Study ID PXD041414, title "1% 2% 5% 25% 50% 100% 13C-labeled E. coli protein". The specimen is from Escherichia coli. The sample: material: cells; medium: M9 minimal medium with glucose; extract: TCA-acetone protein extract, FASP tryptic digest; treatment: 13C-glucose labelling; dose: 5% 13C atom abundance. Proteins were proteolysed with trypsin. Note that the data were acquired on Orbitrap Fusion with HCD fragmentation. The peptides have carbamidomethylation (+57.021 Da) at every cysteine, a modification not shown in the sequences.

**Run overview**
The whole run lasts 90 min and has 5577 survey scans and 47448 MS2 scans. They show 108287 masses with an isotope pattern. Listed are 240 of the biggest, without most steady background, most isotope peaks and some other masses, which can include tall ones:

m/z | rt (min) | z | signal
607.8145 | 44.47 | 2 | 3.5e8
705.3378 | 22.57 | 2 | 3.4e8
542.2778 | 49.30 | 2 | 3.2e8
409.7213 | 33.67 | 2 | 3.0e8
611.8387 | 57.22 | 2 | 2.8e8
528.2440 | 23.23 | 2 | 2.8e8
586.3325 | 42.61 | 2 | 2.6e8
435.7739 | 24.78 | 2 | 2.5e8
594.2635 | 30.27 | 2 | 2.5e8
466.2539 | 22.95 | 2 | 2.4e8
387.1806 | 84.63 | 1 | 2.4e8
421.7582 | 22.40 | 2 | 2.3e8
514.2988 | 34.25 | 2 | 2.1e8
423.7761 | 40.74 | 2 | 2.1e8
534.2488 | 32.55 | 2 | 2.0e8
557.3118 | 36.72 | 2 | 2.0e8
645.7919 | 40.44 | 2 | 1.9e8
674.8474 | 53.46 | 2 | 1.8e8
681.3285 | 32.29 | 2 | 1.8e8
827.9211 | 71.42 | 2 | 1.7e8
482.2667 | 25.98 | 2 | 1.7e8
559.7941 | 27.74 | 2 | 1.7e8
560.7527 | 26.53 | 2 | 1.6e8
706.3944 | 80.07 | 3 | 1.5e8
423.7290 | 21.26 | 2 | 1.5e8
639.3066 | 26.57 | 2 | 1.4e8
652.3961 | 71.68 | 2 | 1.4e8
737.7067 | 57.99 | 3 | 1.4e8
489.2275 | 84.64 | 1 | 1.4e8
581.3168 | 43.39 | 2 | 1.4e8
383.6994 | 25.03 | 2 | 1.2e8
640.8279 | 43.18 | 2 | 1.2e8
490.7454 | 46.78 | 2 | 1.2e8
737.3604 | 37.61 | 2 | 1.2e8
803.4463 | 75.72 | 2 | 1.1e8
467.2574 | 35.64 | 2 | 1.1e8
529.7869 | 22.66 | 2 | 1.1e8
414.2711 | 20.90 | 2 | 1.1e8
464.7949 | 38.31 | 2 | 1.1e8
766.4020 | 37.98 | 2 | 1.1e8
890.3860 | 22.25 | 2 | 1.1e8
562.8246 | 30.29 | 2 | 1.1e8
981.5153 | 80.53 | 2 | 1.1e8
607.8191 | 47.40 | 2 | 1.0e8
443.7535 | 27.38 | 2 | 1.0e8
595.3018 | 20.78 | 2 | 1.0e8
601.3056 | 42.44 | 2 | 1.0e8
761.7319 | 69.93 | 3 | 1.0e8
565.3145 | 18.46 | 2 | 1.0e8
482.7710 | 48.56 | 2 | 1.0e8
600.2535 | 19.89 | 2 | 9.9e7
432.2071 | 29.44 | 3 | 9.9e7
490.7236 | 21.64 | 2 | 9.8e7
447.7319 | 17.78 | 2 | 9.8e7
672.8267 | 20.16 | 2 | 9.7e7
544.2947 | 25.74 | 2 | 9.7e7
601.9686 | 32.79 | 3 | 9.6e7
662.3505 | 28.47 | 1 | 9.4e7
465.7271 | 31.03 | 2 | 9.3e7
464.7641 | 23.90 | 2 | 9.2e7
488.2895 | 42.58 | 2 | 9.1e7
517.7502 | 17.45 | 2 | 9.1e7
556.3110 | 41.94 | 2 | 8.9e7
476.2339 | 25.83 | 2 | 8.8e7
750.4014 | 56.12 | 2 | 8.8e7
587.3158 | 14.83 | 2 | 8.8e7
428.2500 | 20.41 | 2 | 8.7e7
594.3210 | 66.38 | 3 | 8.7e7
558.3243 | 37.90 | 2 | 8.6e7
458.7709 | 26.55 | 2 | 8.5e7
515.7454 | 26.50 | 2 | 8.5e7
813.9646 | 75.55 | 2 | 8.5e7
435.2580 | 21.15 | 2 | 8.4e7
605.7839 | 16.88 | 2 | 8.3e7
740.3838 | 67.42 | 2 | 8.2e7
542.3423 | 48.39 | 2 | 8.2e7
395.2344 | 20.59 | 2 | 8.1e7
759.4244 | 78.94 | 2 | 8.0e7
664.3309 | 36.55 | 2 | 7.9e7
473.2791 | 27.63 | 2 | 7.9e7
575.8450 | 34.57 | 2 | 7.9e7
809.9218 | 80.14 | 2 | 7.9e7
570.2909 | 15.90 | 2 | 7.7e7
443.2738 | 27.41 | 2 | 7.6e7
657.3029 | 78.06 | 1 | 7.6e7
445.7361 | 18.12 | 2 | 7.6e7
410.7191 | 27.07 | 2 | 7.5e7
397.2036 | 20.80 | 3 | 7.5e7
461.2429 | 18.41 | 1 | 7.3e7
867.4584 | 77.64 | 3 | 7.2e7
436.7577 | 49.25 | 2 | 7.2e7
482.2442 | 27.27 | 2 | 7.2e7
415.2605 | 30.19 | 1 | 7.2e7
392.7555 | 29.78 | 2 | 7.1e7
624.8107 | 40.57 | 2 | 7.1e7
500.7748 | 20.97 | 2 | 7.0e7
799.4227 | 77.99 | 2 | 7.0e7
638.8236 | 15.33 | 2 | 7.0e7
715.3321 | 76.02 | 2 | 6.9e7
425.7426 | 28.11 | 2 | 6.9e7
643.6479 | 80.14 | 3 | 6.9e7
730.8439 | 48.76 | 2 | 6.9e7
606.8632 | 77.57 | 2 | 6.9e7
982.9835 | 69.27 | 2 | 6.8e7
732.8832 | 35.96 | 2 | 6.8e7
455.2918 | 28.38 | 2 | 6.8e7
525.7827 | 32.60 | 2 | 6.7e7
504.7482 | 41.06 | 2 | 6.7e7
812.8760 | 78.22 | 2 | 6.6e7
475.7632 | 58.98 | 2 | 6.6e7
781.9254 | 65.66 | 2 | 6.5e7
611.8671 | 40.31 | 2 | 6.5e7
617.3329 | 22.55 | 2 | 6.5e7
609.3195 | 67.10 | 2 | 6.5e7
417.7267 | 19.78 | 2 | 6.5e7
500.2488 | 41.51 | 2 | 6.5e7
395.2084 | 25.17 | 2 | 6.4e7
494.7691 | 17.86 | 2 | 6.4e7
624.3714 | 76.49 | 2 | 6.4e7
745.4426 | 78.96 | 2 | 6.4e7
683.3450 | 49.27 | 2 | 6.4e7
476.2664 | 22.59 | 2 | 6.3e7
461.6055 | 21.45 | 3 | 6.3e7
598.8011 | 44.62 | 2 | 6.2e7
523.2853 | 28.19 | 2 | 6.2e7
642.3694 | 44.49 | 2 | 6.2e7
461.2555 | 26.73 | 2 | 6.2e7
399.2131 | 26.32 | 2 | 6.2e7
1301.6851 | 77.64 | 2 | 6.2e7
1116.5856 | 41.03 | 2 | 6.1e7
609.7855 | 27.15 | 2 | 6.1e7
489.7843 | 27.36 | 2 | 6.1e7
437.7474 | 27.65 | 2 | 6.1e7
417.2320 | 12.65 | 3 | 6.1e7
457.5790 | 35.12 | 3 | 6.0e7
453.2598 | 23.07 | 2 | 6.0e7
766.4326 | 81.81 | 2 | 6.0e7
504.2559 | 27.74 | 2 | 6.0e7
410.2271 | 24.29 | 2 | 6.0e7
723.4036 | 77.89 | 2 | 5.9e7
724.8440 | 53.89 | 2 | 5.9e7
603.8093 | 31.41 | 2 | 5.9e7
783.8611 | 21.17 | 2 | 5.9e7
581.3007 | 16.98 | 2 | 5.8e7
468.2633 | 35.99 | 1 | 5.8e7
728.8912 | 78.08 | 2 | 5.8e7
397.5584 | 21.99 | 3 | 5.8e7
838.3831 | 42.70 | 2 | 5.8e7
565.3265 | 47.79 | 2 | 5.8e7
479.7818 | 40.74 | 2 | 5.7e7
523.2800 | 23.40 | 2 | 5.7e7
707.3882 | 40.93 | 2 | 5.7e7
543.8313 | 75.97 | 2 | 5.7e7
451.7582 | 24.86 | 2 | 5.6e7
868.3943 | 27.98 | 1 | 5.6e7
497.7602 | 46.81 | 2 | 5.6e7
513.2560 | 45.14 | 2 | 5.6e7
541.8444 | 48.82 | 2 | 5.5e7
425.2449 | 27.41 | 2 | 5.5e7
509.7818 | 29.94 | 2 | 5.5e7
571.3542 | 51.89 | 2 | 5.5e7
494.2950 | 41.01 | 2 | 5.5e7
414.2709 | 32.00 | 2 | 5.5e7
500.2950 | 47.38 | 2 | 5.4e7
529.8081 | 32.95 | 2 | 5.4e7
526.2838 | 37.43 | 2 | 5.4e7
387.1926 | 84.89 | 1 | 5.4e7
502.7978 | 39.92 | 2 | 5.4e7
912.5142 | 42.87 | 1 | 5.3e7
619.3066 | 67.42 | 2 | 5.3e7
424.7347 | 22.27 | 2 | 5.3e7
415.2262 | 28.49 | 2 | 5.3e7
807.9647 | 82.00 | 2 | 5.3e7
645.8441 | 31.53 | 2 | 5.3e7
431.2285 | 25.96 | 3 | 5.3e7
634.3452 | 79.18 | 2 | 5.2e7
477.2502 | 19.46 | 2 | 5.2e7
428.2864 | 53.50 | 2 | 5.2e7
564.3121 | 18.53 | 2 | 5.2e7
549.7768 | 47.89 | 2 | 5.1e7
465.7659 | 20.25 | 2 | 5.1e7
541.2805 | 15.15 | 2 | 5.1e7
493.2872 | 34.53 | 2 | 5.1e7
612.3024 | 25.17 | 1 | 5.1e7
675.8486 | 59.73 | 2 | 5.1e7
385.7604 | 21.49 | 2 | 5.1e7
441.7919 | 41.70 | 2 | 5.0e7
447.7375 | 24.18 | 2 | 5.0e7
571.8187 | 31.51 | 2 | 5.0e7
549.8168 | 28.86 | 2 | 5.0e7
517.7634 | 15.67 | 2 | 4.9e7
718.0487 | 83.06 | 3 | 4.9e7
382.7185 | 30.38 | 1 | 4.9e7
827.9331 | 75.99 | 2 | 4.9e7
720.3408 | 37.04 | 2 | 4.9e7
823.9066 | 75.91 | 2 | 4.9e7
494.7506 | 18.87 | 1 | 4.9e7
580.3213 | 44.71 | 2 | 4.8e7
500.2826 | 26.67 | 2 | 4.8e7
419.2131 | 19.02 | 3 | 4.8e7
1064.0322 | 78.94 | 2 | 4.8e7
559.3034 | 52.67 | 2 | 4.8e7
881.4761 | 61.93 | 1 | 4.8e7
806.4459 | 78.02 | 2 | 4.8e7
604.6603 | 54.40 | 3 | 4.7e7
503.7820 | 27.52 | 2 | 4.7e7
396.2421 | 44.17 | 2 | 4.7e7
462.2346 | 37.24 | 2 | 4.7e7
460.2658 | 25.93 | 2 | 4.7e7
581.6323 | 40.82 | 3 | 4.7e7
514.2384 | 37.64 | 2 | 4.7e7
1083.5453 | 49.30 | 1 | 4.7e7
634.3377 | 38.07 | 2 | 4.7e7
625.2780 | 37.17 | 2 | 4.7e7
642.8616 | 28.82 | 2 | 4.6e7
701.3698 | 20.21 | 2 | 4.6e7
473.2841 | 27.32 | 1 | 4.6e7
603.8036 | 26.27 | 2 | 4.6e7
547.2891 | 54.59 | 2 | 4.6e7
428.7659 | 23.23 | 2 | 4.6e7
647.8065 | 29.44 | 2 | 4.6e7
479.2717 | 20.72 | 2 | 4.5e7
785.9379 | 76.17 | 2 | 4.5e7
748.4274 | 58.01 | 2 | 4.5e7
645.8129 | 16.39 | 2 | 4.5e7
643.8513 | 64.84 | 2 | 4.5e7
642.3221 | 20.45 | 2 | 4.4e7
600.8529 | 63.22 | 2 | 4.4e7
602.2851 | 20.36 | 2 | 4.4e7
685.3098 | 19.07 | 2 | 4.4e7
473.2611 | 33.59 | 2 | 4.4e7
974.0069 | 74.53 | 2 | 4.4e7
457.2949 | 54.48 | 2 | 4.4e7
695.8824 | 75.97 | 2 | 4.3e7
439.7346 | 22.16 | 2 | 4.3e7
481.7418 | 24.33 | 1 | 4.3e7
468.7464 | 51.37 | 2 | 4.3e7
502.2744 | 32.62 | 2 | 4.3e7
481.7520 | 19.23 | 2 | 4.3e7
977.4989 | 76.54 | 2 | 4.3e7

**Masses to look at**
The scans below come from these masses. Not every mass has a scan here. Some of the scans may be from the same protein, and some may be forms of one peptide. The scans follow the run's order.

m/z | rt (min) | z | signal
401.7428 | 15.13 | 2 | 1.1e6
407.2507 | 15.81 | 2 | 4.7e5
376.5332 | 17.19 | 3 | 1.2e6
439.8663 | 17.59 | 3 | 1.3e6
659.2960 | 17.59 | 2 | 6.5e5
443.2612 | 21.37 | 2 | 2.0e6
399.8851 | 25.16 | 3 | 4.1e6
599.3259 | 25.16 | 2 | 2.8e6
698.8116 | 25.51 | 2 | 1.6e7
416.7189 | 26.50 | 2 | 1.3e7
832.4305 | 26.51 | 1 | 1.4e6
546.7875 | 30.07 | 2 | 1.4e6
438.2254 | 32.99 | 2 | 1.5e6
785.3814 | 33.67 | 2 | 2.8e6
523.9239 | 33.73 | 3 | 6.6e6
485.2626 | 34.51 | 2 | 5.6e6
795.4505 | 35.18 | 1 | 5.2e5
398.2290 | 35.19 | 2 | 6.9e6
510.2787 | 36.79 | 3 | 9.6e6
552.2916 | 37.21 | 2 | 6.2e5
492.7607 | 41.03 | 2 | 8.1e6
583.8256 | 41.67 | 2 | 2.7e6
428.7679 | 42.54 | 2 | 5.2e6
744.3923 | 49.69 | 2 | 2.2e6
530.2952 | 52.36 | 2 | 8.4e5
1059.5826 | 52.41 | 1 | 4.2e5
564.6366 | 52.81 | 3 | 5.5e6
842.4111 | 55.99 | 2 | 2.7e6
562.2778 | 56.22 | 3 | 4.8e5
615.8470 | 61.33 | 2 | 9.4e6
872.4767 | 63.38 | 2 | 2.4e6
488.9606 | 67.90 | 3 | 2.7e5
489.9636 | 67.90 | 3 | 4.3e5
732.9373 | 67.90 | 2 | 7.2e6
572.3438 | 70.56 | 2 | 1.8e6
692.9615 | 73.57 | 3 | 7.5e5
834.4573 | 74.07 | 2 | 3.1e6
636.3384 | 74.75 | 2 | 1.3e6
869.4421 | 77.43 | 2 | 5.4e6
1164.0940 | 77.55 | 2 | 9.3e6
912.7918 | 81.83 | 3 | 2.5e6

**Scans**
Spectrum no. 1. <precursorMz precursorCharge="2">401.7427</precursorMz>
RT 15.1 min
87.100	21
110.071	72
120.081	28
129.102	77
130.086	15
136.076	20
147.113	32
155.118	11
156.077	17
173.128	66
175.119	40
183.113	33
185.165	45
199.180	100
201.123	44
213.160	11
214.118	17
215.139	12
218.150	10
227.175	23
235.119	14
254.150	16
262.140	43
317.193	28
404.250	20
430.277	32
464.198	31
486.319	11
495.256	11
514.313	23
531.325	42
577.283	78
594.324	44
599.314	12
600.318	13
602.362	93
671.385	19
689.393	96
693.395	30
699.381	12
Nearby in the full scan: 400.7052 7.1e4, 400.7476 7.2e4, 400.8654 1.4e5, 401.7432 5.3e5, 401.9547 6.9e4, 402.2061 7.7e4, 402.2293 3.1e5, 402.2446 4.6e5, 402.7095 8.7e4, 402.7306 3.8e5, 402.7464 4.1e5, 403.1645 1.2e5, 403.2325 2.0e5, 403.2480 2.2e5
Fragment matches: {"y1": 175.119, "y3": 317.193, "y4": 430.277, "y5": 531.325, "y6": 602.362, "y7": 689.393, "b2": 201.123, "y7-18": 671.385, "b2-18": 183.113, "b3-18": 254.150, "a2": 173.128}
Matches:
  LSATLAAR [near certain, 99%]

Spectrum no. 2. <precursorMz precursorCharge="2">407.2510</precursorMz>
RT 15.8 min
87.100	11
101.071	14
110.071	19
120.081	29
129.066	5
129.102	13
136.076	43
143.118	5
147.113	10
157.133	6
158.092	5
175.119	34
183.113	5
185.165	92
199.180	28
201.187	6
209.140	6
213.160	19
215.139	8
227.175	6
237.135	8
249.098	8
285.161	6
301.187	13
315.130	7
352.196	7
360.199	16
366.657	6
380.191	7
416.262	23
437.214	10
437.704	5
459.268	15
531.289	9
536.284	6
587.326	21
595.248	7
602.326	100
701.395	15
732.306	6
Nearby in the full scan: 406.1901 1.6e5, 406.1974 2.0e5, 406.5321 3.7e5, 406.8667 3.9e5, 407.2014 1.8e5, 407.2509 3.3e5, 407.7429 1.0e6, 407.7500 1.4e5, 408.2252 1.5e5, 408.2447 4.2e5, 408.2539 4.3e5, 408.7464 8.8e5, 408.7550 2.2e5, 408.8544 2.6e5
Fragment matches: {"y1": 175.119, "y4": 360.199, "y5": 459.268, "y6": 587.326, "b2": 227.175, "y1-17": 158.092, "a2": 199.180, "Imm-Q": 101.071}
Matches:
  LLQVGGAR [near certain, 99%]
Likely co-fragmented peptide: LVADQIR [z=2] - b2 213.160, y3 416.262, y4 531.289, y5 602.326, y6 701.395

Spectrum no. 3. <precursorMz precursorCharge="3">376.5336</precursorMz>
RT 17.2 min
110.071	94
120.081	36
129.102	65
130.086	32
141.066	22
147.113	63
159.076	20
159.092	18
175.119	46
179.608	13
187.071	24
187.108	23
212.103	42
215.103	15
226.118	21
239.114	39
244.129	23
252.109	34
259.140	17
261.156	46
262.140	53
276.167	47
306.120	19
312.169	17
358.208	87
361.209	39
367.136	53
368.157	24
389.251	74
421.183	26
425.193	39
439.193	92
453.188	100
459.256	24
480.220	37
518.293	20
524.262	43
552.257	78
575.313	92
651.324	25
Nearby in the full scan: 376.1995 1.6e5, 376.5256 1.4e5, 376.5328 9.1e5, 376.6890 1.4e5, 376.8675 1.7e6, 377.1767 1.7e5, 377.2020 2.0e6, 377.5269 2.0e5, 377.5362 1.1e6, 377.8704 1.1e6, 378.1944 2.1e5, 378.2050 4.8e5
Fragment matches: {"y1": 147.113, "y2": 261.156, "y3": 358.208, "y3^2": 179.608, "y4": 459.256, "b2": 187.071, "y1-18": 129.102, "y1-17": 130.086, "y2-17": 244.129, "b4-18": 453.188, "b5-18": 552.257, "b6-18": 651.324, "a2": 159.076, "Imm-H": 110.071, "Imm-F": 120.081}
Matches:
  EGFHVVTPNK [very likely, 90%]

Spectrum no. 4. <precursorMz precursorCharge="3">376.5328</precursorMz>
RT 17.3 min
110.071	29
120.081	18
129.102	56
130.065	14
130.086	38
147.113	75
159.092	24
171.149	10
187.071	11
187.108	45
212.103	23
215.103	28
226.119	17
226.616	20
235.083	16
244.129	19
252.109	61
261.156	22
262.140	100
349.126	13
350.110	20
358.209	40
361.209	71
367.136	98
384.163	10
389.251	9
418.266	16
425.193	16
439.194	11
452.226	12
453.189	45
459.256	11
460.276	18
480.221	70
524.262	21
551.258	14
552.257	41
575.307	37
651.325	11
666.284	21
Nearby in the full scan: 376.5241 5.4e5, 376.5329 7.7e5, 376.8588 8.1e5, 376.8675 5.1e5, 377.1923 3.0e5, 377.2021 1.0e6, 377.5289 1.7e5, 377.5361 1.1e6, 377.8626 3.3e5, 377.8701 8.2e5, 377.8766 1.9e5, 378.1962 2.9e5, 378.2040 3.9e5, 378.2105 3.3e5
Same precursor as scan 3 and at about the same time. The peaks in common include scan 3's b2, y1, y2, y3 and y4.
Fragment matches: {"y1": 147.113, "y2": 261.156, "y3": 358.209, "y4": 459.256, "b2": 187.071, "y1-18": 129.102, "y1-17": 130.086, "y2-17": 244.129, "b4-18": 453.189, "b5-18": 552.257, "b6-18": 651.325, "Imm-H": 110.071, "Imm-F": 120.081}
Matches:
  EGFHVVTPNK [near certain, 99%]

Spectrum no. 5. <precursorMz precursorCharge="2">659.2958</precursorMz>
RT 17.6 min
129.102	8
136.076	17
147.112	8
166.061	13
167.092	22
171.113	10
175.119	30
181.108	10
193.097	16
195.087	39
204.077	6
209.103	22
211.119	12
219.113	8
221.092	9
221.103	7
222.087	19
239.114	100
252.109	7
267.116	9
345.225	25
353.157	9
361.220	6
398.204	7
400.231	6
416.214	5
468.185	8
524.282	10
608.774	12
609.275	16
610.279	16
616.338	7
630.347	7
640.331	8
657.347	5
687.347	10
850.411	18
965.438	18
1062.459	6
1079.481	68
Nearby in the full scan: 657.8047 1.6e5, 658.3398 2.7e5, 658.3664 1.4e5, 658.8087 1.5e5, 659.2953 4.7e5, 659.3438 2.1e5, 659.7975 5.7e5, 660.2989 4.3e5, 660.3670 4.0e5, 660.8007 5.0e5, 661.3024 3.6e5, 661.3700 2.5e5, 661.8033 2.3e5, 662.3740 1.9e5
Fragment matches: {"y1": 175.119, "y3": 361.220, "y4": 524.282, "y5": 687.347, "y6": 850.411, "y7": 965.438, "y8": 1079.481, "y9^2": 608.774, "b2": 239.114, "b3": 353.157, "b4": 468.185, "y8-17": 1062.459, "b2-18": 221.103, "a2": 211.119, "int(HN)": 252.109, "Imm-Y": 136.076, "y9^2 13C": 609.275}
Matches:
  THNDYYYSVR [near certain, 99%]

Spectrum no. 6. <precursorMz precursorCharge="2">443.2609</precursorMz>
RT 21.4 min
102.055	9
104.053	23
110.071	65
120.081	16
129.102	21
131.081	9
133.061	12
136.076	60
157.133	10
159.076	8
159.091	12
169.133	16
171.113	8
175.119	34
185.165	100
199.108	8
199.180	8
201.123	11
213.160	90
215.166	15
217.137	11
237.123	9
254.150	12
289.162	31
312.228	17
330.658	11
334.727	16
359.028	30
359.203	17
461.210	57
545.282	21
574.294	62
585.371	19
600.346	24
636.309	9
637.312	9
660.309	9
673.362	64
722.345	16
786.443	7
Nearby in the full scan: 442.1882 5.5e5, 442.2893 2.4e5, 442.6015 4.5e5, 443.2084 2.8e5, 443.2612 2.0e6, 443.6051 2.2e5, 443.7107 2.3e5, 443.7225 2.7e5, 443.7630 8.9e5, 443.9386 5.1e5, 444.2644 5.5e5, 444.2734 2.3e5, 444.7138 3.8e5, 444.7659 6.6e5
Fragment matches: {"y1": 175.119, "y3": 289.162, "y5": 461.210, "y6": 574.294, "y7": 673.362, "y8": 786.443, "b2": 213.160, "b3": 312.228, "a2": 185.165, "int(IG)": 171.113}
Matches:
  VLVIGN[Deamidated]GGR [near certain, 98%]

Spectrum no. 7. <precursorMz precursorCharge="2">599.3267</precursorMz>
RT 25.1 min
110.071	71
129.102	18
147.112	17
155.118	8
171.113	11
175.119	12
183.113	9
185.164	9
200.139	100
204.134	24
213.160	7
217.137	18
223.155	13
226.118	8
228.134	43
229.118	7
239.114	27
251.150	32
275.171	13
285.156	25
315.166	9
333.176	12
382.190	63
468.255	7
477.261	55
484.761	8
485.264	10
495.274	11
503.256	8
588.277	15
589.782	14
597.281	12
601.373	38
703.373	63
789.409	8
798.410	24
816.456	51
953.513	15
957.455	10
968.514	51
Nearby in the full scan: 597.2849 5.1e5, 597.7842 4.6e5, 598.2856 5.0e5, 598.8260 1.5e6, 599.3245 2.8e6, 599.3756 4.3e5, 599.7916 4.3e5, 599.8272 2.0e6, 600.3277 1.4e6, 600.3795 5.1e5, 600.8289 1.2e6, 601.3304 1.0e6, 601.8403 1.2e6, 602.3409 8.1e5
Fragment matches: {"y1": 175.119, "y4": 503.256, "y6": 703.373, "y7": 816.456, "y8": 953.513, "y8^2": 477.261, "b3": 382.190, "b4": 495.274, "y8-18^2": 468.255, "a2": 217.137, "Imm-H": 110.071}
Matches:
  MLHLTVEQAR [near certain, 99%]
Likely co-fragmented peptide: NIGISAHIDAGK [z=2] - y1 147.112, y2 204.134, b2 228.134, y3 275.171, b3 285.156, y8 798.410, y10 968.514

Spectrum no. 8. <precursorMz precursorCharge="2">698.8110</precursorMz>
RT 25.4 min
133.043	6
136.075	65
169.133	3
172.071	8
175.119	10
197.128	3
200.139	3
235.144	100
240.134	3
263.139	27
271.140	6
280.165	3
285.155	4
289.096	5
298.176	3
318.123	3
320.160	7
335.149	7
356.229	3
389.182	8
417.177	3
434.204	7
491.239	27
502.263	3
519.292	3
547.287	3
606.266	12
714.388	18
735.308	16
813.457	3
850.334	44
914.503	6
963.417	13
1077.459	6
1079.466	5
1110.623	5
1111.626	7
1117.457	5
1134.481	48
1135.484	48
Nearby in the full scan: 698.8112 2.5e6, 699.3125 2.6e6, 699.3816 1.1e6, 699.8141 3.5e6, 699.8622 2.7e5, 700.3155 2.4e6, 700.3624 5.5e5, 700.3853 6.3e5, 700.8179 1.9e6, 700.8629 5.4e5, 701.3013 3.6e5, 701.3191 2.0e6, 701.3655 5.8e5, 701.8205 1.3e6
Fragment matches: {"y1": 175.119, "y2": 335.149, "y4": 491.239, "y5": 606.266, "y6": 735.308, "y7": 850.334, "y9": 1077.459, "y10": 1134.481, "b2": 263.139, "b3": 320.160, "b4": 434.204, "b5": 547.287, "y2-17": 318.123, "y10-17": 1117.457, "b4-17": 417.177, "a2": 235.144, "a5": 519.292, "int(GN)": 172.071, "int(VGN)": 271.140, "int(GNI)": 285.155, "Imm-C(cam)": 133.043, "Imm-Y": 136.075, "y10 13C": 1135.484}
Matches:
  YVGNIDEDGVCR [near certain, 99%]

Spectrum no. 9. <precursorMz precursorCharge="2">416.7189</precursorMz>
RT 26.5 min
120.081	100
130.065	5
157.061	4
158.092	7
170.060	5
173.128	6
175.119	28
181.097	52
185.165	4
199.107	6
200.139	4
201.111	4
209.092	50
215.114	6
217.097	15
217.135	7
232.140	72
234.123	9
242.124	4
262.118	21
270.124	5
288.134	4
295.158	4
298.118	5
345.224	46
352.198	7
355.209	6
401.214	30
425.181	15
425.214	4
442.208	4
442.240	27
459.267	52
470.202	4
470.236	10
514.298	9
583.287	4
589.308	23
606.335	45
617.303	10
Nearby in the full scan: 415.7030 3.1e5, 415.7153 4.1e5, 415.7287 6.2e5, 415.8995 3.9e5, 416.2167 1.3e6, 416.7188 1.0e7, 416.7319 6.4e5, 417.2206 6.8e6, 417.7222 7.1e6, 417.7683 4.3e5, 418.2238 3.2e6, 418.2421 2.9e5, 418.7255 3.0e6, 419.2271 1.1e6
Fragment matches: {"y1": 175.119, "y2": 232.140, "y3": 345.224, "y4": 459.267, "y5": 606.335, "y6^2": 352.198, "y1-17": 158.092, "y2-17": 215.114, "y4-17": 442.240, "y5-17": 589.308, "y5-17^2": 295.158, "b2-18": 209.092, "b4-18": 470.202, "b5-18": 583.287, "a2": 199.107, "int(FN-28)": 234.123, "int(FN)": 262.118, "Imm-F": 120.081}
Matches:
  EPFNLGR [near certain, 99%]

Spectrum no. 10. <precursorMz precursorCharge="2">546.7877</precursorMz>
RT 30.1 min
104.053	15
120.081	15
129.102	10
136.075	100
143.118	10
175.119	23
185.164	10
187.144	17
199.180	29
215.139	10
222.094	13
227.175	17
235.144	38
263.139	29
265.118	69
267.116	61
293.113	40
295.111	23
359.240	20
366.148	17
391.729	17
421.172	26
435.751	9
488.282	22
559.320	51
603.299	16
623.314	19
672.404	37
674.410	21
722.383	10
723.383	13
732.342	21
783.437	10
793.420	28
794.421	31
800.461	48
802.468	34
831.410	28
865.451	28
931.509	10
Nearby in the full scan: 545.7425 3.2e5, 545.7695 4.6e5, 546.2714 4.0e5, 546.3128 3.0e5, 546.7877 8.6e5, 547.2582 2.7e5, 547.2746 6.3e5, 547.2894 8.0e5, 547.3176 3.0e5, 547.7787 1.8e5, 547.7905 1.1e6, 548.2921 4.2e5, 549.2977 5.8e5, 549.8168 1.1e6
Fragment matches: {"y1": 175.119, "y3": 359.240, "y4": 488.282, "y5": 559.320, "y6": 672.404, "y7": 800.461, "b2": 293.113, "b3": 421.172, "y7-17": 783.437, "y7-18^2": 391.729, "a2": 265.118, "Imm-Y": 136.075}
Matches:
  YEQLAEAIR [near certain, 99%]

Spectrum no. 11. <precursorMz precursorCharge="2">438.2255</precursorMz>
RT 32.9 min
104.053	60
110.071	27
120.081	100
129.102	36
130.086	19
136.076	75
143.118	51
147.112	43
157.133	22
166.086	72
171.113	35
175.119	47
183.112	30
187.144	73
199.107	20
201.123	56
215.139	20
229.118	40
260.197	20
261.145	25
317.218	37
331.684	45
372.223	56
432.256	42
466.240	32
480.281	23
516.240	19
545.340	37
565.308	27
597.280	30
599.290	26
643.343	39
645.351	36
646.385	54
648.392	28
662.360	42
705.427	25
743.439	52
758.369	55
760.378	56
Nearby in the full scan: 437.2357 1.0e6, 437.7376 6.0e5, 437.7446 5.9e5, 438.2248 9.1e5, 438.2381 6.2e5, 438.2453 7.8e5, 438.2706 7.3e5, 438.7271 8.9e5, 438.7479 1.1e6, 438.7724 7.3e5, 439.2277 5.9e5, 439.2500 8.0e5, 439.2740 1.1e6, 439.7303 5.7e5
Fragment matches: {"y1": 166.086, "b2": 201.123, "b4": 466.240, "b5": 597.280, "y6-18": 758.369, "b2-18": 183.112, "Imm-M": 104.053, "Imm-H": 110.071, "Imm-F": 120.081}
Matches:
  VTHQMLF [very likely, 90%]

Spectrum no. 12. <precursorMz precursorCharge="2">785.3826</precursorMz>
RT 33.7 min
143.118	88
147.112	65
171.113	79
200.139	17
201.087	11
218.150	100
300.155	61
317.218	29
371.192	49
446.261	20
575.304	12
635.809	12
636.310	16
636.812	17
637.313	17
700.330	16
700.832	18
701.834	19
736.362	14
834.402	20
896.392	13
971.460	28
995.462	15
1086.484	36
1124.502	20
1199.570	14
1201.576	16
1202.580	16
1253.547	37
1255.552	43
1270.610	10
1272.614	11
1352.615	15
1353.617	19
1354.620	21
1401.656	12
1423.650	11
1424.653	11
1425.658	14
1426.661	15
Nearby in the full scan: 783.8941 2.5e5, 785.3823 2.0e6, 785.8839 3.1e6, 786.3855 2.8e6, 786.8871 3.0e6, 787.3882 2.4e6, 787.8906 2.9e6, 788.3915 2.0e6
Fragment matches: {"y1": 147.112, "y2": 218.150, "y3": 317.218, "y4": 446.261, "y5": 575.304, "y7": 834.402, "y8": 971.460, "y9": 1086.484, "y10": 1199.570, "y11": 1270.610, "y11^2": 635.809, "y12^2": 700.330, "b2": 171.113, "b3": 300.155, "b4": 371.192, "b7": 736.362, "b8": 896.392, "b9": 995.462, "b10": 1124.502, "b11": 1253.547, "b12": 1352.615, "b13": 1423.650, "y2-18": 200.139, "a2": 143.118, "int(EA)": 201.087, "y11^2 13C": 636.310, "y11^2 13C2": 636.812, "y11^2 13C3": 637.313, "y12^2 13C": 700.832, "b12 13C": 1353.617, "b12 13C2": 1354.620, "b13 13C": 1424.653, "b13 13C2": 1425.658, "b13 13C3": 1426.661}
Matches:
  AVEALDHCVEEVAK [near certain, 99%]

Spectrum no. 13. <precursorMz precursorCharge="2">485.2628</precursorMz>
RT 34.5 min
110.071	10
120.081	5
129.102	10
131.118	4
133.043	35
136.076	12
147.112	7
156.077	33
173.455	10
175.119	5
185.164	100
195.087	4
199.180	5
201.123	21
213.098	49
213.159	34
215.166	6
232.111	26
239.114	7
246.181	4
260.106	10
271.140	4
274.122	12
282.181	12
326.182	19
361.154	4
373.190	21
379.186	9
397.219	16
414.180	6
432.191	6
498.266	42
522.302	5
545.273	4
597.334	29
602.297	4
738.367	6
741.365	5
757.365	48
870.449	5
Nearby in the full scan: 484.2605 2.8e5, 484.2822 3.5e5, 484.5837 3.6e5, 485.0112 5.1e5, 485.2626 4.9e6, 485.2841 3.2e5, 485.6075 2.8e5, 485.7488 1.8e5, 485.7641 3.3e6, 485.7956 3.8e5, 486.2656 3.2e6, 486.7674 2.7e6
Fragment matches: {"y1": 156.077, "y2": 213.098, "y3": 326.182, "y4": 397.219, "y5": 498.266, "y6": 597.334, "y7": 757.365, "y7^2": 379.186, "y8": 870.449, "b2": 213.159, "b3": 373.190, "y2-18": 195.087, "a2": 185.164, "int(VT)": 201.123, "int(CV-28)": 232.111, "int(CV)": 260.106, "int(LC)": 274.122, "int(CVT)": 361.154, "int(CVTA)": 432.191, "Imm-H": 110.071, "Imm-C(cam)": 133.043}
Matches:
  VLCVTALGH [near certain, 99%]

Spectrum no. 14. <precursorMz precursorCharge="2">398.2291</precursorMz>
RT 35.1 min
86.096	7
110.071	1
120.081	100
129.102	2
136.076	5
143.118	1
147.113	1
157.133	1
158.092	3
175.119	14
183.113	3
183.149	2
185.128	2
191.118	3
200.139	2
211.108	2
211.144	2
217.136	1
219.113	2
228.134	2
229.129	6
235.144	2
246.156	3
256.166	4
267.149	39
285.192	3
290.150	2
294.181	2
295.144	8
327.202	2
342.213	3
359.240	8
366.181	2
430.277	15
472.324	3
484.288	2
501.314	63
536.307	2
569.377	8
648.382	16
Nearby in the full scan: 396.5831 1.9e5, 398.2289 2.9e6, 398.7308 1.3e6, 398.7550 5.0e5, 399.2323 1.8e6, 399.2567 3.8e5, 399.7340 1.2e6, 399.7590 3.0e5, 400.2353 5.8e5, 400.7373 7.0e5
Fragment matches: {"y1": 175.119, "y2": 246.156, "y3": 359.240, "y4": 430.277, "y5": 501.314, "y6": 648.382, "b2": 295.144, "b3": 366.181, "y1-17": 158.092, "y2-17": 229.129, "y3-17": 342.213, "y5-17": 484.288, "a2": 267.149, "int(AL-28)": 157.133, "int(AL)": 185.128, "int(FA-28)": 191.118, "int(FA)": 219.113, "int(AAL)": 256.166, "int(FAA)": 290.150, "int(AALA)": 327.202, "Imm-L/I": 86.096, "Imm-F": 120.081}
Matches:
  FFAALAR [near certain, 99%]

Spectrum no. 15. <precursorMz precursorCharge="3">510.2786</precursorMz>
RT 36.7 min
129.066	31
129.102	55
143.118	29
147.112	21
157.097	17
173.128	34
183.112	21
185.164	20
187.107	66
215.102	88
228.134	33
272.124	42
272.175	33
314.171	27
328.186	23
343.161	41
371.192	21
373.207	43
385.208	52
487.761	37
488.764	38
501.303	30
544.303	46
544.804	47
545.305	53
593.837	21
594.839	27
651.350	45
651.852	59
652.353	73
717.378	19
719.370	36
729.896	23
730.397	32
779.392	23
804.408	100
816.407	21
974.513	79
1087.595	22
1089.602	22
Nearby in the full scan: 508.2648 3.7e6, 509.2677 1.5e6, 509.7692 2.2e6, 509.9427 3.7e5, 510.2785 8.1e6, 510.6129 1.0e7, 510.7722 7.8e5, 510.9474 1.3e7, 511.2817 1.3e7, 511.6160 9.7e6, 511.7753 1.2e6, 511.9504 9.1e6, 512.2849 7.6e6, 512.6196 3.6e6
Fragment matches: {"y1": 147.112, "y3": 373.207, "y3^2": 187.107, "y4": 501.303, "y6": 717.378, "y7": 804.408, "y9": 974.513, "y9^2": 487.761, "y10": 1087.595, "y10^2": 544.303, "y11^2": 593.837, "y12^2": 651.350, "b2": 129.066, "b3": 228.134, "b4": 343.161, "y1-18": 129.102, "int(GV)": 157.097, "int(VD)": 215.102, "int(GVD)": 272.124, "int(VDV)": 314.171, "int(DVL)": 328.186, "int(GVDV)": 371.192, "int(DVLG)": 385.208, "y10^2 13C": 544.804, "y10^2 13C2": 545.305, "y12^2 13C": 651.852, "y12^2 13C2": 652.353}
Matches:
  AGVDVLGISTDKPEK [near certain, 99%]

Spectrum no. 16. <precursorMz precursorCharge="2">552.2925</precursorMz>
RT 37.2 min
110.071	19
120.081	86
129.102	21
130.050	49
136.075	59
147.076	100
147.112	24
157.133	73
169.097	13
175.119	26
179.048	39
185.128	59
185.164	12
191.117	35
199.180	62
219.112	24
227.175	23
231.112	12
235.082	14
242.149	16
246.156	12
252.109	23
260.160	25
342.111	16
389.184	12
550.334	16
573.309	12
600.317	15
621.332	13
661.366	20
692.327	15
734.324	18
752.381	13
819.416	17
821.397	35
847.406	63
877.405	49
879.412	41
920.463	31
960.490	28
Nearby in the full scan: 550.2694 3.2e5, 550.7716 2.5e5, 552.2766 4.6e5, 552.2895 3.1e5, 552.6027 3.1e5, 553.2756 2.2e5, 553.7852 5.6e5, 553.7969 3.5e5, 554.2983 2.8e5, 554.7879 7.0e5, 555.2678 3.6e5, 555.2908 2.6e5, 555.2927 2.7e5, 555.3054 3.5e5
Fragment matches: {"y1": 147.112, "y6": 692.327, "y8": 877.405, "b2": 227.175, "y1-18": 129.102, "a2": 199.180}
Matches:
  LLNAGDELMK [toss-up, 55%]

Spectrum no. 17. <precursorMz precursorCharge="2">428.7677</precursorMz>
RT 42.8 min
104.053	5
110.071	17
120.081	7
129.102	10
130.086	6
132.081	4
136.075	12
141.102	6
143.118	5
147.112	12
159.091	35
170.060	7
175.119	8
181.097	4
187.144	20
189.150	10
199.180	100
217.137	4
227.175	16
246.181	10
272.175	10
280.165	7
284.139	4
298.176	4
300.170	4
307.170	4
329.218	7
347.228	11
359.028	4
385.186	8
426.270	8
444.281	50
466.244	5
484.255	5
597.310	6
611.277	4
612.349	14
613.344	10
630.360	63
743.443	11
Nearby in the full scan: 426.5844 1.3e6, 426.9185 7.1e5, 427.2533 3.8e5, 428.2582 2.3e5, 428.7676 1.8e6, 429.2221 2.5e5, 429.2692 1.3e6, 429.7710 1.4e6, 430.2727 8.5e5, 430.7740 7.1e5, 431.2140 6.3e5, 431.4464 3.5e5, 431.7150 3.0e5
Fragment matches: {"y1": 147.112, "y2": 246.181, "y3": 347.228, "y4": 444.281, "y5": 630.360, "y6": 743.443, "b2": 227.175, "y1-18": 129.102, "y1-17": 130.086, "y3-18": 329.218, "y4-18": 426.270, "y5-18": 612.349, "y5-17^2": 307.170, "a2": 199.180, "int(IW-28)": 272.175, "int(PTV-18)": 280.165, "int(WP)": 284.139, "int(PTV)": 298.176, "int(IW)": 300.170, "int(WPT)": 385.186, "int(WPTV)": 484.255, "Imm-W": 159.091}
Matches:
  IIWPTVK [near certain, 99%]

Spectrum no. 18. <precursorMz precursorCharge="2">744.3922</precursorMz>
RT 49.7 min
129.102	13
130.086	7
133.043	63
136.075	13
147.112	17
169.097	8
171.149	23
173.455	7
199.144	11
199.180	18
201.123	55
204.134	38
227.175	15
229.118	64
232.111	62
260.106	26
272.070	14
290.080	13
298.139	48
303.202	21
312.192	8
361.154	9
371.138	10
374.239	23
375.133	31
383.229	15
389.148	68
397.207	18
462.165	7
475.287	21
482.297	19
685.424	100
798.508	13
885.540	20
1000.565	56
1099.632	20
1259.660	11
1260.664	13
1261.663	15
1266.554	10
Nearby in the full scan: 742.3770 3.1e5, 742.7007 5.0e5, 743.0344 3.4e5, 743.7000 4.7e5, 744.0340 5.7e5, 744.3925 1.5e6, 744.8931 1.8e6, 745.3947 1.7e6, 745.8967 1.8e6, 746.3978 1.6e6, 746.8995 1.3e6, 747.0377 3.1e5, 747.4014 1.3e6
Fragment matches: {"y1": 147.112, "y2": 204.134, "y3": 303.202, "y4": 374.239, "y5": 475.287, "y7": 685.424, "y8": 798.508, "y9": 885.540, "y10": 1000.565, "y11": 1099.632, "y12": 1259.660, "b2": 229.118, "b3": 389.148, "y1-18": 129.102, "y1-17": 130.086, "b3-18": 371.138, "a2": 201.123, "a3": 361.154, "int(CV-28)": 232.111, "int(CV)": 260.106, "int(EC-18)": 272.070, "int(EC)": 290.080, "int(PLT)": 312.192, "int(CVD)": 375.133, "int(PLTA)": 383.229, "int(CVDS)": 462.165, "int(PLTAV)": 482.297, "Imm-C(cam)": 133.043, "y12 13C": 1260.664, "y12 13C2": 1261.663}
Matches:
  VECVDSLPLTAVGK [near certain, 99%]

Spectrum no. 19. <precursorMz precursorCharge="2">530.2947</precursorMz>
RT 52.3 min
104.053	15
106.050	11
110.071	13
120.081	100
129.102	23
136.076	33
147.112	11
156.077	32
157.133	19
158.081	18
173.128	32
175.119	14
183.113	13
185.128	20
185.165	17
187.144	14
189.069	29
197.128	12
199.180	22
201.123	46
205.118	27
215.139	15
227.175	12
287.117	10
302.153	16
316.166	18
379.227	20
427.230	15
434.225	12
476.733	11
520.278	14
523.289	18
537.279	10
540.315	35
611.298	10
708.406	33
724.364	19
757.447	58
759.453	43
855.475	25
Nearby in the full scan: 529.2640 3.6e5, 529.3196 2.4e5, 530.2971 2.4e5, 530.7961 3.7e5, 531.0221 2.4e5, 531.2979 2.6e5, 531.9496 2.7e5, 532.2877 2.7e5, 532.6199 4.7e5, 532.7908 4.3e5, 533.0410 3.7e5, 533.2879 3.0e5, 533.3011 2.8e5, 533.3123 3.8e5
Fragment matches: {"y1": 106.050, "y2": 205.118, "y5": 520.278, "b2": 185.128, "b6": 540.315, "b8": 708.406, "b9": 855.475, "b6-17": 523.289, "a2": 157.133, "int(PAF)": 316.166, "Imm-F": 120.081}
Matches:
  IAAANVPAFVS [near certain, 99%]

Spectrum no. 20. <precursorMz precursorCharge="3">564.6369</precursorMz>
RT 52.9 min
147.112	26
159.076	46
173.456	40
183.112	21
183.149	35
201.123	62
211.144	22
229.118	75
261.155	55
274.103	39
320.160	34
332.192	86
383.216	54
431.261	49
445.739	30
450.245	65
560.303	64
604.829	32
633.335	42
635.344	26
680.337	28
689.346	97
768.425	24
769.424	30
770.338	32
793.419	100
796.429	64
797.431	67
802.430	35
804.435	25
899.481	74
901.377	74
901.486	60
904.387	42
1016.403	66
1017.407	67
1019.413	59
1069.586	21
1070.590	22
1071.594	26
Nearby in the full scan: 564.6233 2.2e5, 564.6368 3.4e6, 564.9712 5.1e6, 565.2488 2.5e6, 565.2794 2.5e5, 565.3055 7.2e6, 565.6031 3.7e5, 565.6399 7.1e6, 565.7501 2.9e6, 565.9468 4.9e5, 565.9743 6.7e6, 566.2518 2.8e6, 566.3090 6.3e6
Fragment matches: {"y1": 147.112, "y3": 261.155, "y4": 332.192, "y5": 431.261, "y6": 560.303, "y7": 689.346, "y8": 802.430, "y9": 899.481, "y9^2": 450.245, "y11": 1069.586, "b2": 159.076, "b3": 274.103, "b7": 680.337, "b8": 793.419, "b9^2": 445.739, "int(LP-28)": 183.149, "int(EV-28)": 201.123, "int(LP)": 211.144, "int(EV)": 229.118, "y11 13C": 1070.590, "y11 13C2": 1071.594}
Matches:
  TGDVIHGLPLEEVAGGK [near certain, 99%]

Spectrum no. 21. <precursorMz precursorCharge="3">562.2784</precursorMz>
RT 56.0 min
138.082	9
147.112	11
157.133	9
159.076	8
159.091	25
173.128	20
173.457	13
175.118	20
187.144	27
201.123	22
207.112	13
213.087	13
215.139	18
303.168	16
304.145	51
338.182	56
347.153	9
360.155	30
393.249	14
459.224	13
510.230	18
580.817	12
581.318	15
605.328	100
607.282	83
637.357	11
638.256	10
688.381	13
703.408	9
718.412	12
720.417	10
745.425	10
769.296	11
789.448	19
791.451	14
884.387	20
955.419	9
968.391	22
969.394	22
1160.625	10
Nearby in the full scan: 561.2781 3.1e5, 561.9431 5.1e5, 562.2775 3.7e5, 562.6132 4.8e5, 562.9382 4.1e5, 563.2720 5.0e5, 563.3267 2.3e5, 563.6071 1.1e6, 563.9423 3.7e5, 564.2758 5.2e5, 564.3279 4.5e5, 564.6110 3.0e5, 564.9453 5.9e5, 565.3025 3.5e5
Fragment matches: {"y1": 175.118, "y2": 338.182, "y4": 510.230, "y5": 607.282, "y5^2": 304.145, "y8": 884.387, "y9": 955.419, "b2": 159.076}
Matches:
  ASLGVVMAAGGYPGDYR picked at isotope +1 [very likely, 90%]

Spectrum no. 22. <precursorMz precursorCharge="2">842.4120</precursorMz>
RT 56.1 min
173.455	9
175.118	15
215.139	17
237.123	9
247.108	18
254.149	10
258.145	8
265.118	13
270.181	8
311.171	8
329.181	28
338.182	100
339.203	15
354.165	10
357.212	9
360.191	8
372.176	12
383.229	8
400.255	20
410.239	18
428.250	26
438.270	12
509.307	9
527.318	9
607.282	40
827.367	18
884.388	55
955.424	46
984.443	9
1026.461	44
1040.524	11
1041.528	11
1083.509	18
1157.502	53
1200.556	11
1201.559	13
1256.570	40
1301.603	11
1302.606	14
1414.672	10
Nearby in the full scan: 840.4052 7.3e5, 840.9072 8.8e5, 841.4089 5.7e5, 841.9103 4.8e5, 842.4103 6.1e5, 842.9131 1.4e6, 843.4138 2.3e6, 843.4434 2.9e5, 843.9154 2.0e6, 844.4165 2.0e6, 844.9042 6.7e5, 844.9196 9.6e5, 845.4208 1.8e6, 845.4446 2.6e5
Fragment matches: {"y1": 175.118, "y2": 338.182, "y5": 607.282, "y7": 827.367, "y8": 884.388, "y9": 955.424, "y10": 1026.461, "y11": 1157.502, "y12": 1256.570, "b4": 329.181, "b5": 428.250, "b6": 527.318, "b3-18": 254.149, "b4-18": 311.171, "b5-18": 410.239, "b6-18": 509.307, "a5": 400.255, "int(SLG)": 258.145, "int(LGV)": 270.181, "int(SLGV)": 357.212}
Matches:
  ASLGVVMAAGGYPGDYR [near certain, 99%]

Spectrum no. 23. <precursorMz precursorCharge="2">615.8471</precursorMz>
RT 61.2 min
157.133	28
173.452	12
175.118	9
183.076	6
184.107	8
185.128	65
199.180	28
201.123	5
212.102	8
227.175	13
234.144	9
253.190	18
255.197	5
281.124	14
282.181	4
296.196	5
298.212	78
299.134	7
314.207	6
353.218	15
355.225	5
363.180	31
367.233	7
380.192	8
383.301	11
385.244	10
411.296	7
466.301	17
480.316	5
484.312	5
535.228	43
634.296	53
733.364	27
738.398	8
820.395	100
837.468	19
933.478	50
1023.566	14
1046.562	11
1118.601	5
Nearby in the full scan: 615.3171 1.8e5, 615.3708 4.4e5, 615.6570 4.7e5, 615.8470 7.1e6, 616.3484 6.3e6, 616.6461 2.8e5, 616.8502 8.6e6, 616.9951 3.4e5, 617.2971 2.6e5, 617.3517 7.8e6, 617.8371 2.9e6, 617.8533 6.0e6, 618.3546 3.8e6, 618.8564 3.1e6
Fragment matches: {"y1": 175.118, "y3": 363.180, "y5": 535.228, "y6": 634.296, "y7": 733.364, "y8": 820.395, "y9": 933.478, "y10": 1046.562, "b2": 185.128, "b3": 298.212, "b4": 411.296, "b5-18": 480.316, "a2": 157.133, "a4": 383.301, "int(II-28)": 199.180, "int(IS)": 201.123, "int(II)": 227.175, "int(IIS-18)": 296.196, "int(IIS)": 314.207, "int(AIIS)": 385.244}
Matches:
  LAIISVVGDGMR [near certain, 99%]

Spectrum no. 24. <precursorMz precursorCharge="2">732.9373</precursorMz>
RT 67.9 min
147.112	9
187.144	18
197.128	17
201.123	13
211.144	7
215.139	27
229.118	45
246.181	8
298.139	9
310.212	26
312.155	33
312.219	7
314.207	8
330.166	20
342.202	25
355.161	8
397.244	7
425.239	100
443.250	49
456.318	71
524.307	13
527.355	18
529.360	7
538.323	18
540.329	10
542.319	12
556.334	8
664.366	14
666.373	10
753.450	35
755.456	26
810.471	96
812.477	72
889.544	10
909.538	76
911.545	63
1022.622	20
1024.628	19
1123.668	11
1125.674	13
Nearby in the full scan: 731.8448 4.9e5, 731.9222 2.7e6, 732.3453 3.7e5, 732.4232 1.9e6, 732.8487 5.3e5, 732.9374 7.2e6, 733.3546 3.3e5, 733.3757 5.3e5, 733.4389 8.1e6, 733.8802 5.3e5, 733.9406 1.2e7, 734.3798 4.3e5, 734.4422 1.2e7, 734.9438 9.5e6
Fragment matches: {"y1": 147.112, "y2": 246.181, "y4": 456.318, "y5": 527.355, "y7": 753.450, "y8": 810.471, "y9": 909.538, "y10": 1022.622, "y11": 1123.668, "b2": 229.118, "b3": 342.202, "b4": 443.250, "b5": 556.334, "b4-18": 425.239, "b5-18": 538.323, "a2": 201.123, "a3": 314.207, "int(LT-28)": 187.144, "int(LT-18)": 197.128, "int(PL)": 211.144, "int(LT)": 215.139, "int(PEA)": 298.139, "int(PLV)": 310.212, "int(DLT-18)": 312.155, "int(DLT)": 330.166, "int(GPEA)": 355.161}
Matches:
  IDLTIVGPEAPLVK [near certain, 99%]

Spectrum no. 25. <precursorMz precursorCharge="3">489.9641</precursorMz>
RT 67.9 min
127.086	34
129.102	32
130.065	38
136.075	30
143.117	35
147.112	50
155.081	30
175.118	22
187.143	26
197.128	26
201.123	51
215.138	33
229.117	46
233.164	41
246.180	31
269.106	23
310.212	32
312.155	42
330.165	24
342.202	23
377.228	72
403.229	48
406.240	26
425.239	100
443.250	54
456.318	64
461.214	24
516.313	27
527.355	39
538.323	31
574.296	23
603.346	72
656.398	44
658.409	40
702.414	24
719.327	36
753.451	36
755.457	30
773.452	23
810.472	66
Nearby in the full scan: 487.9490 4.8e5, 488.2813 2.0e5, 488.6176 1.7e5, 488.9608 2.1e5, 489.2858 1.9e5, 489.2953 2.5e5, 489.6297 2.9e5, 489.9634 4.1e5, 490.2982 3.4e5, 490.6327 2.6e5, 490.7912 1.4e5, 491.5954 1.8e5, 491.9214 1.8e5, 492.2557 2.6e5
Fragment matches: {"y1": 147.112, "y2": 246.180, "y4": 456.318, "y5": 527.355, "y6": 656.398, "y7": 753.451, "y7^2": 377.228, "y8": 810.472, "b2": 229.117, "b3": 342.202, "b4": 443.250, "y1-18": 129.102, "b4-18": 425.239, "b5-18": 538.323, "a2": 201.123, "int(GP-28)": 127.086, "int(GP)": 155.081, "int(LT-28)": 187.143, "int(LT-18)": 197.128, "int(LT)": 215.138, "int(PLV)": 310.212, "int(DLT-18)": 312.155, "int(DLT)": 330.165}
Matches:
  IDLTIVGPEAPLVK picked at isotope +3 [near certain, 99%]

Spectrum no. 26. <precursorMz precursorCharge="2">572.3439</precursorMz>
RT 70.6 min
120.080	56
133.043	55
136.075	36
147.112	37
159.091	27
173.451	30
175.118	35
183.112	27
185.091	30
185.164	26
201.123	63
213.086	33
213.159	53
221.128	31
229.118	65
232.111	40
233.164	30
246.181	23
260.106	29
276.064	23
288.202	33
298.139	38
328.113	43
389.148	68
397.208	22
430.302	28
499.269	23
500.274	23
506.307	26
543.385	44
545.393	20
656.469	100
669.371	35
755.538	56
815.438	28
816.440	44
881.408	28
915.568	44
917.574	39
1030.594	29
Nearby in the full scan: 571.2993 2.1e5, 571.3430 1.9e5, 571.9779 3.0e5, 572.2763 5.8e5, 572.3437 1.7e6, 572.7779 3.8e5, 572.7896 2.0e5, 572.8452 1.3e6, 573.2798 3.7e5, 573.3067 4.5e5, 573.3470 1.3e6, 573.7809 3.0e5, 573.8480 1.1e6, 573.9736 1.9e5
Fragment matches: {"y1": 147.112, "y2": 246.181, "y4": 430.302, "y5": 543.385, "y6": 656.469, "y7": 755.538, "y8": 915.568, "y9": 1030.594, "b2": 229.118, "b3": 389.148, "a2": 201.123, "Imm-C(cam)": 133.043}
Matches:
  LDCVILALVK [near certain, 99%]
Likely co-fragmented peptide: DPDFYAFIR [z=2] - y1 175.118, b2 213.086, y2 288.202, b3 328.113, y4 506.307, y5 669.371, y6 816.440

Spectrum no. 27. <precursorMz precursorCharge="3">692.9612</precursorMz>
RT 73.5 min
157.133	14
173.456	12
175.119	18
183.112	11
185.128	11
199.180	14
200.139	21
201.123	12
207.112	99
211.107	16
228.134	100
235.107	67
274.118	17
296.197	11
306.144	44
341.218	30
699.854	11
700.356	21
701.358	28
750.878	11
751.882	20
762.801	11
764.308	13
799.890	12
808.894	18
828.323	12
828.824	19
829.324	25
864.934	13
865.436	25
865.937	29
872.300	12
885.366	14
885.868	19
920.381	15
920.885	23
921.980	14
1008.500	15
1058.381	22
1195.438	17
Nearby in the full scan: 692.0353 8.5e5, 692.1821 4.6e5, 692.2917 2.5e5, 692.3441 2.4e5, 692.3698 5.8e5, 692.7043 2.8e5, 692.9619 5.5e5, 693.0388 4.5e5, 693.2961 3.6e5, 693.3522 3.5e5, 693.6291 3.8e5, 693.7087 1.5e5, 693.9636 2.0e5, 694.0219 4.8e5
Fragment matches: {"y1": 175.119, "y6": 872.300, "y7": 1058.381, "y8": 1195.438, "y11^2": 762.801, "y12^2": 828.323, "y14^2": 920.381, "b2": 235.107, "b3": 306.144, "a2": 207.112, "y12^2 13C": 828.824, "y12^2 13C2": 829.324, "y14^2 13C": 920.885}
Matches:
  AYALMTDIHWDDCFCR picked at isotope +3 [near certain, 99%]

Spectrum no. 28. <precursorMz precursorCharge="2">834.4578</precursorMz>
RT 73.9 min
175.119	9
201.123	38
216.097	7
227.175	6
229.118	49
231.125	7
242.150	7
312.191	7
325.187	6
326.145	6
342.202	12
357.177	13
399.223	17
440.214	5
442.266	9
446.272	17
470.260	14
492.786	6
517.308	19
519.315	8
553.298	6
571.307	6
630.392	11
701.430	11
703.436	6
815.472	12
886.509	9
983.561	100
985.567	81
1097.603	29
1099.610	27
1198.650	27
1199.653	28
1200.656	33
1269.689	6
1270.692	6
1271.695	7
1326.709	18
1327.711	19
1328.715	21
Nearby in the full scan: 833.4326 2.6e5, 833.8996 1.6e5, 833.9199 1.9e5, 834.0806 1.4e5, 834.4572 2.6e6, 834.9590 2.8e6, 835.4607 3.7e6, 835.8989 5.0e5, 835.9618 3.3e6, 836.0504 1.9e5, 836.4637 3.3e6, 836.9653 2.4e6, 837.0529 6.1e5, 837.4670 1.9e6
Fragment matches: {"y1": 175.119, "y4": 446.272, "y5": 517.308, "y6": 630.392, "y7": 701.430, "y8": 815.472, "y9": 886.509, "y10": 983.561, "y11": 1097.603, "y12": 1198.650, "y13": 1269.689, "y14": 1326.709, "b2": 229.118, "b3": 342.202, "b4": 399.223, "b5": 470.260, "b6": 571.307, "b6-18": 553.298, "a2": 201.123, "a5": 442.266, "int(TN)": 216.097, "int(LL)": 227.175, "int(LGA)": 242.150, "y12 13C": 1199.653, "y12 13C2": 1200.656, "y13 13C": 1270.692, "y13 13C2": 1271.695, "y14 13C": 1327.711, "y14 13C2": 1328.715}
Matches:
  DLLGATNPANALAGTLR [near certain, 99%]

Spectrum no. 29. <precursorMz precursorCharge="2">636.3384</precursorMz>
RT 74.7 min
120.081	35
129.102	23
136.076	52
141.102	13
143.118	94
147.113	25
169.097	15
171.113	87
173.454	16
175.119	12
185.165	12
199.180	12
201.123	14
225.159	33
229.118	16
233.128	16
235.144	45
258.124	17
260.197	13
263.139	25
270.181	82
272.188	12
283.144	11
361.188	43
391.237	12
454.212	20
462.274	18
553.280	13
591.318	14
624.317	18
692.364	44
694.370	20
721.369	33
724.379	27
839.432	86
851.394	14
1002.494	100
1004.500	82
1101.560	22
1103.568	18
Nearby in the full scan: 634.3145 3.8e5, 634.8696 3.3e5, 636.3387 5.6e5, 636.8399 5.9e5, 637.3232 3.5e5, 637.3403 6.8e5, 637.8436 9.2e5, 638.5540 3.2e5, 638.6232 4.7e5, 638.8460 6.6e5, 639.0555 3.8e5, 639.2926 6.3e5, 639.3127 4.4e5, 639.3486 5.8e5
Fragment matches: {"y1": 147.113, "y2": 260.197, "y3": 391.237, "y4": 462.274, "y5": 591.318, "y6": 692.364, "y7": 839.432, "y8": 1002.494, "y9": 1101.560, "b2": 171.113, "b3": 270.181, "y1-18": 129.102, "a2": 143.118, "int(VY-28)": 235.144, "int(VY)": 263.139, "Imm-F": 120.081, "Imm-Y": 136.076}
Matches:
  GLVYFTEAMLK [near certain, 99%]

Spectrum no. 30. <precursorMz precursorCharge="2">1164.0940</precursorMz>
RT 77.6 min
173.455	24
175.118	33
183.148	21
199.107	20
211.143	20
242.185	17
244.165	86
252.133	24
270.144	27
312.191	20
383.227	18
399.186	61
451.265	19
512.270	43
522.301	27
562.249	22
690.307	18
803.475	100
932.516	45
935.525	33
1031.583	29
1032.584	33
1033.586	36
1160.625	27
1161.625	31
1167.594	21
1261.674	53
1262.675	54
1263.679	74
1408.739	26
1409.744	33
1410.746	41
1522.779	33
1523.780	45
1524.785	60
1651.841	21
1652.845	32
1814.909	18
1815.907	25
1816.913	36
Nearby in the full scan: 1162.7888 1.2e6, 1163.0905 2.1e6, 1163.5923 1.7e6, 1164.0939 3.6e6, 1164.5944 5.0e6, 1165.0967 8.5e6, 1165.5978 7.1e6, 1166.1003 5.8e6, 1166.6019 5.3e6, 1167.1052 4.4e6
Fragment matches: {"y1": 175.118, "y3": 451.265, "y4": 522.301, "y7": 803.475, "y8": 932.516, "y9": 1031.583, "y10": 1160.625, "y11": 1261.674, "y12": 1408.739, "y13": 1522.779, "b2": 211.143, "b3": 312.191, "b4": 383.227, "b5": 512.270, "a2": 183.148, "int(PTA-18)": 252.133, "int(PTA)": 270.144, "int(PTAE)": 399.186, "int(PTAEY)": 562.249, "int(PTAEYQ)": 690.307, "y9 13C": 1032.584, "y9 13C2": 1033.586, "y10 13C": 1161.625, "y11 13C": 1262.675, "y11 13C2": 1263.679, "y12 13C": 1409.744, "y12 13C2": 1410.746, "y13 13C": 1523.780, "y13 13C2": 1524.785}
Matches:
  IPTAEYQNFTEVEPALAYLR picked at isotope +2 [very likely, 90%]
  IPTAEYQN[Deamidated]FTEVEPALAYLR picked at isotope +1 [long shot, 5%]
The extra dalton could be deamidation or an isotope peak.

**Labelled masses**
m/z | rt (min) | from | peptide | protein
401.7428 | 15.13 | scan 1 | LSATLAAR | entE
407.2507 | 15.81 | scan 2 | LLQVGGAR | entE
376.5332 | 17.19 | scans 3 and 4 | EGFHVVTPNK | thrA
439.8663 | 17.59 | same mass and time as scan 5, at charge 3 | THNDYYYSVR | entE
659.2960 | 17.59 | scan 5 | THNDYYYSVR | entE
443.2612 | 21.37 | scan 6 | VLVIGN[Deamidated]GGR | purD
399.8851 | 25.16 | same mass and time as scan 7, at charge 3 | MLHLTVEQAR | ndk
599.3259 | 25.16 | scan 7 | MLHLTVEQAR | ndk
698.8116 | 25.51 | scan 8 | YVGNIDEDGVCR | thrA
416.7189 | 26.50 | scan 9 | EPFNLGR | thrA
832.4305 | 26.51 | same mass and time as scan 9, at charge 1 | EPFNLGR | thrA
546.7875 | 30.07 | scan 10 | YEQLAEAIR | oxyR
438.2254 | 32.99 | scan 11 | VTHQMLF | thrA
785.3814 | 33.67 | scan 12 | AVEALDHCVEEVAK | gpmI
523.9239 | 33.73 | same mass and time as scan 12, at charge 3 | AVEALDHCVEEVAK | gpmI
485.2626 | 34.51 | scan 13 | VLCVTALGH | purD
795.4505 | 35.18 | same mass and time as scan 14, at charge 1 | FFAALAR | thrA
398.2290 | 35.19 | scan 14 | FFAALAR | thrA
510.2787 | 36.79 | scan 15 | AGVDVLGISTDKPEK | bcp
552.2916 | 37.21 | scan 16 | LLNAGDELMK (uncertain) | thrA, if the peptide is right
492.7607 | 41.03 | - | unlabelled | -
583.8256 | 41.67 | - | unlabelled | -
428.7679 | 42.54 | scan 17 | IIWPTVK | purD
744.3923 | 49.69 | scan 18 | VECVDSLPLTAVGK | entE
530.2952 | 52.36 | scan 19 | IAAANVPAFVS | hupA
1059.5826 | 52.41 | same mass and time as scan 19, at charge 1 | IAAANVPAFVS | hupA
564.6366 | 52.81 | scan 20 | TGDVIHGLPLEEVAGGK | purD
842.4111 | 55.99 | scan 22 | ASLGVVMAAGGYPGDYR | purD
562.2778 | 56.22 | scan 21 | ASLGVVMAAGGYPGDYR picked at isotope +1 | purD
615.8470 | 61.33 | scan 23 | LAIISVVGDGMR | thrA
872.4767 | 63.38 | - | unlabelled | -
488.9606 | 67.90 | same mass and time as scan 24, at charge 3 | IDLTIVGPEAPLVK | purD
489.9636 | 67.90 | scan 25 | IDLTIVGPEAPLVK picked at isotope +3 | purD
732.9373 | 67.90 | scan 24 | IDLTIVGPEAPLVK | purD
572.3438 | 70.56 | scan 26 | LDCVILALVK | oxyR
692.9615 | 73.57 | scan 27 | AYALMTDIHWDDCFCR picked at isotope +3 | purD
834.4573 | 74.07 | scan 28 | DLLGATNPANALAGTLR | ndk
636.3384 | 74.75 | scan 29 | GLVYFTEAMLK | gdhA
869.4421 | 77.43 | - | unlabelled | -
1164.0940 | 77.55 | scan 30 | IPTAEYQNFTEVEPALAYLR picked at isotope +2 | purD
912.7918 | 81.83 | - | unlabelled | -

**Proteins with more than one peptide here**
- Scans 1, 2, 5 and 18: 4 peptides of Enterobactin synthase component E (entE, Q8XBV3). These scans cover residues 203-212, 304-319 and 507-520 of its 536 residues.
- Scans 3, 4, 8, 9, 11, 14 and 23: 6 peptides of Bifunctional aspartokinase/homoserine dehydrogenase 1 (thrA, P00561). These scans cover residues 396-407, 416-422, 454-460, 530-536, 570-579 and 745-756 of its 820 residues. Scan 16 may belong here too.
- Scans 6, 13, 17, 20, 21, 22, 24, 25, 27 and 30: 8 peptides of Phosphoribosylamine--glycine ligase (purD, P15640). These scans cover residues 3-11, 65-78, 117-136, 251-257, 330-363, 384-392 and 401-416 of its 429 residues.
- Scans 7 and 28: 2 peptides of Nucleoside diphosphate kinase (ndk, P0A764). These scans cover residues 39-48 and 88-104 of its 143 residues.
- Scans 10 and 26: 2 peptides of Hydrogen peroxide-inducible genes activator (oxyR, P0ACQ6). These scans cover residues 141-150 and 282-290 of its 305 residues.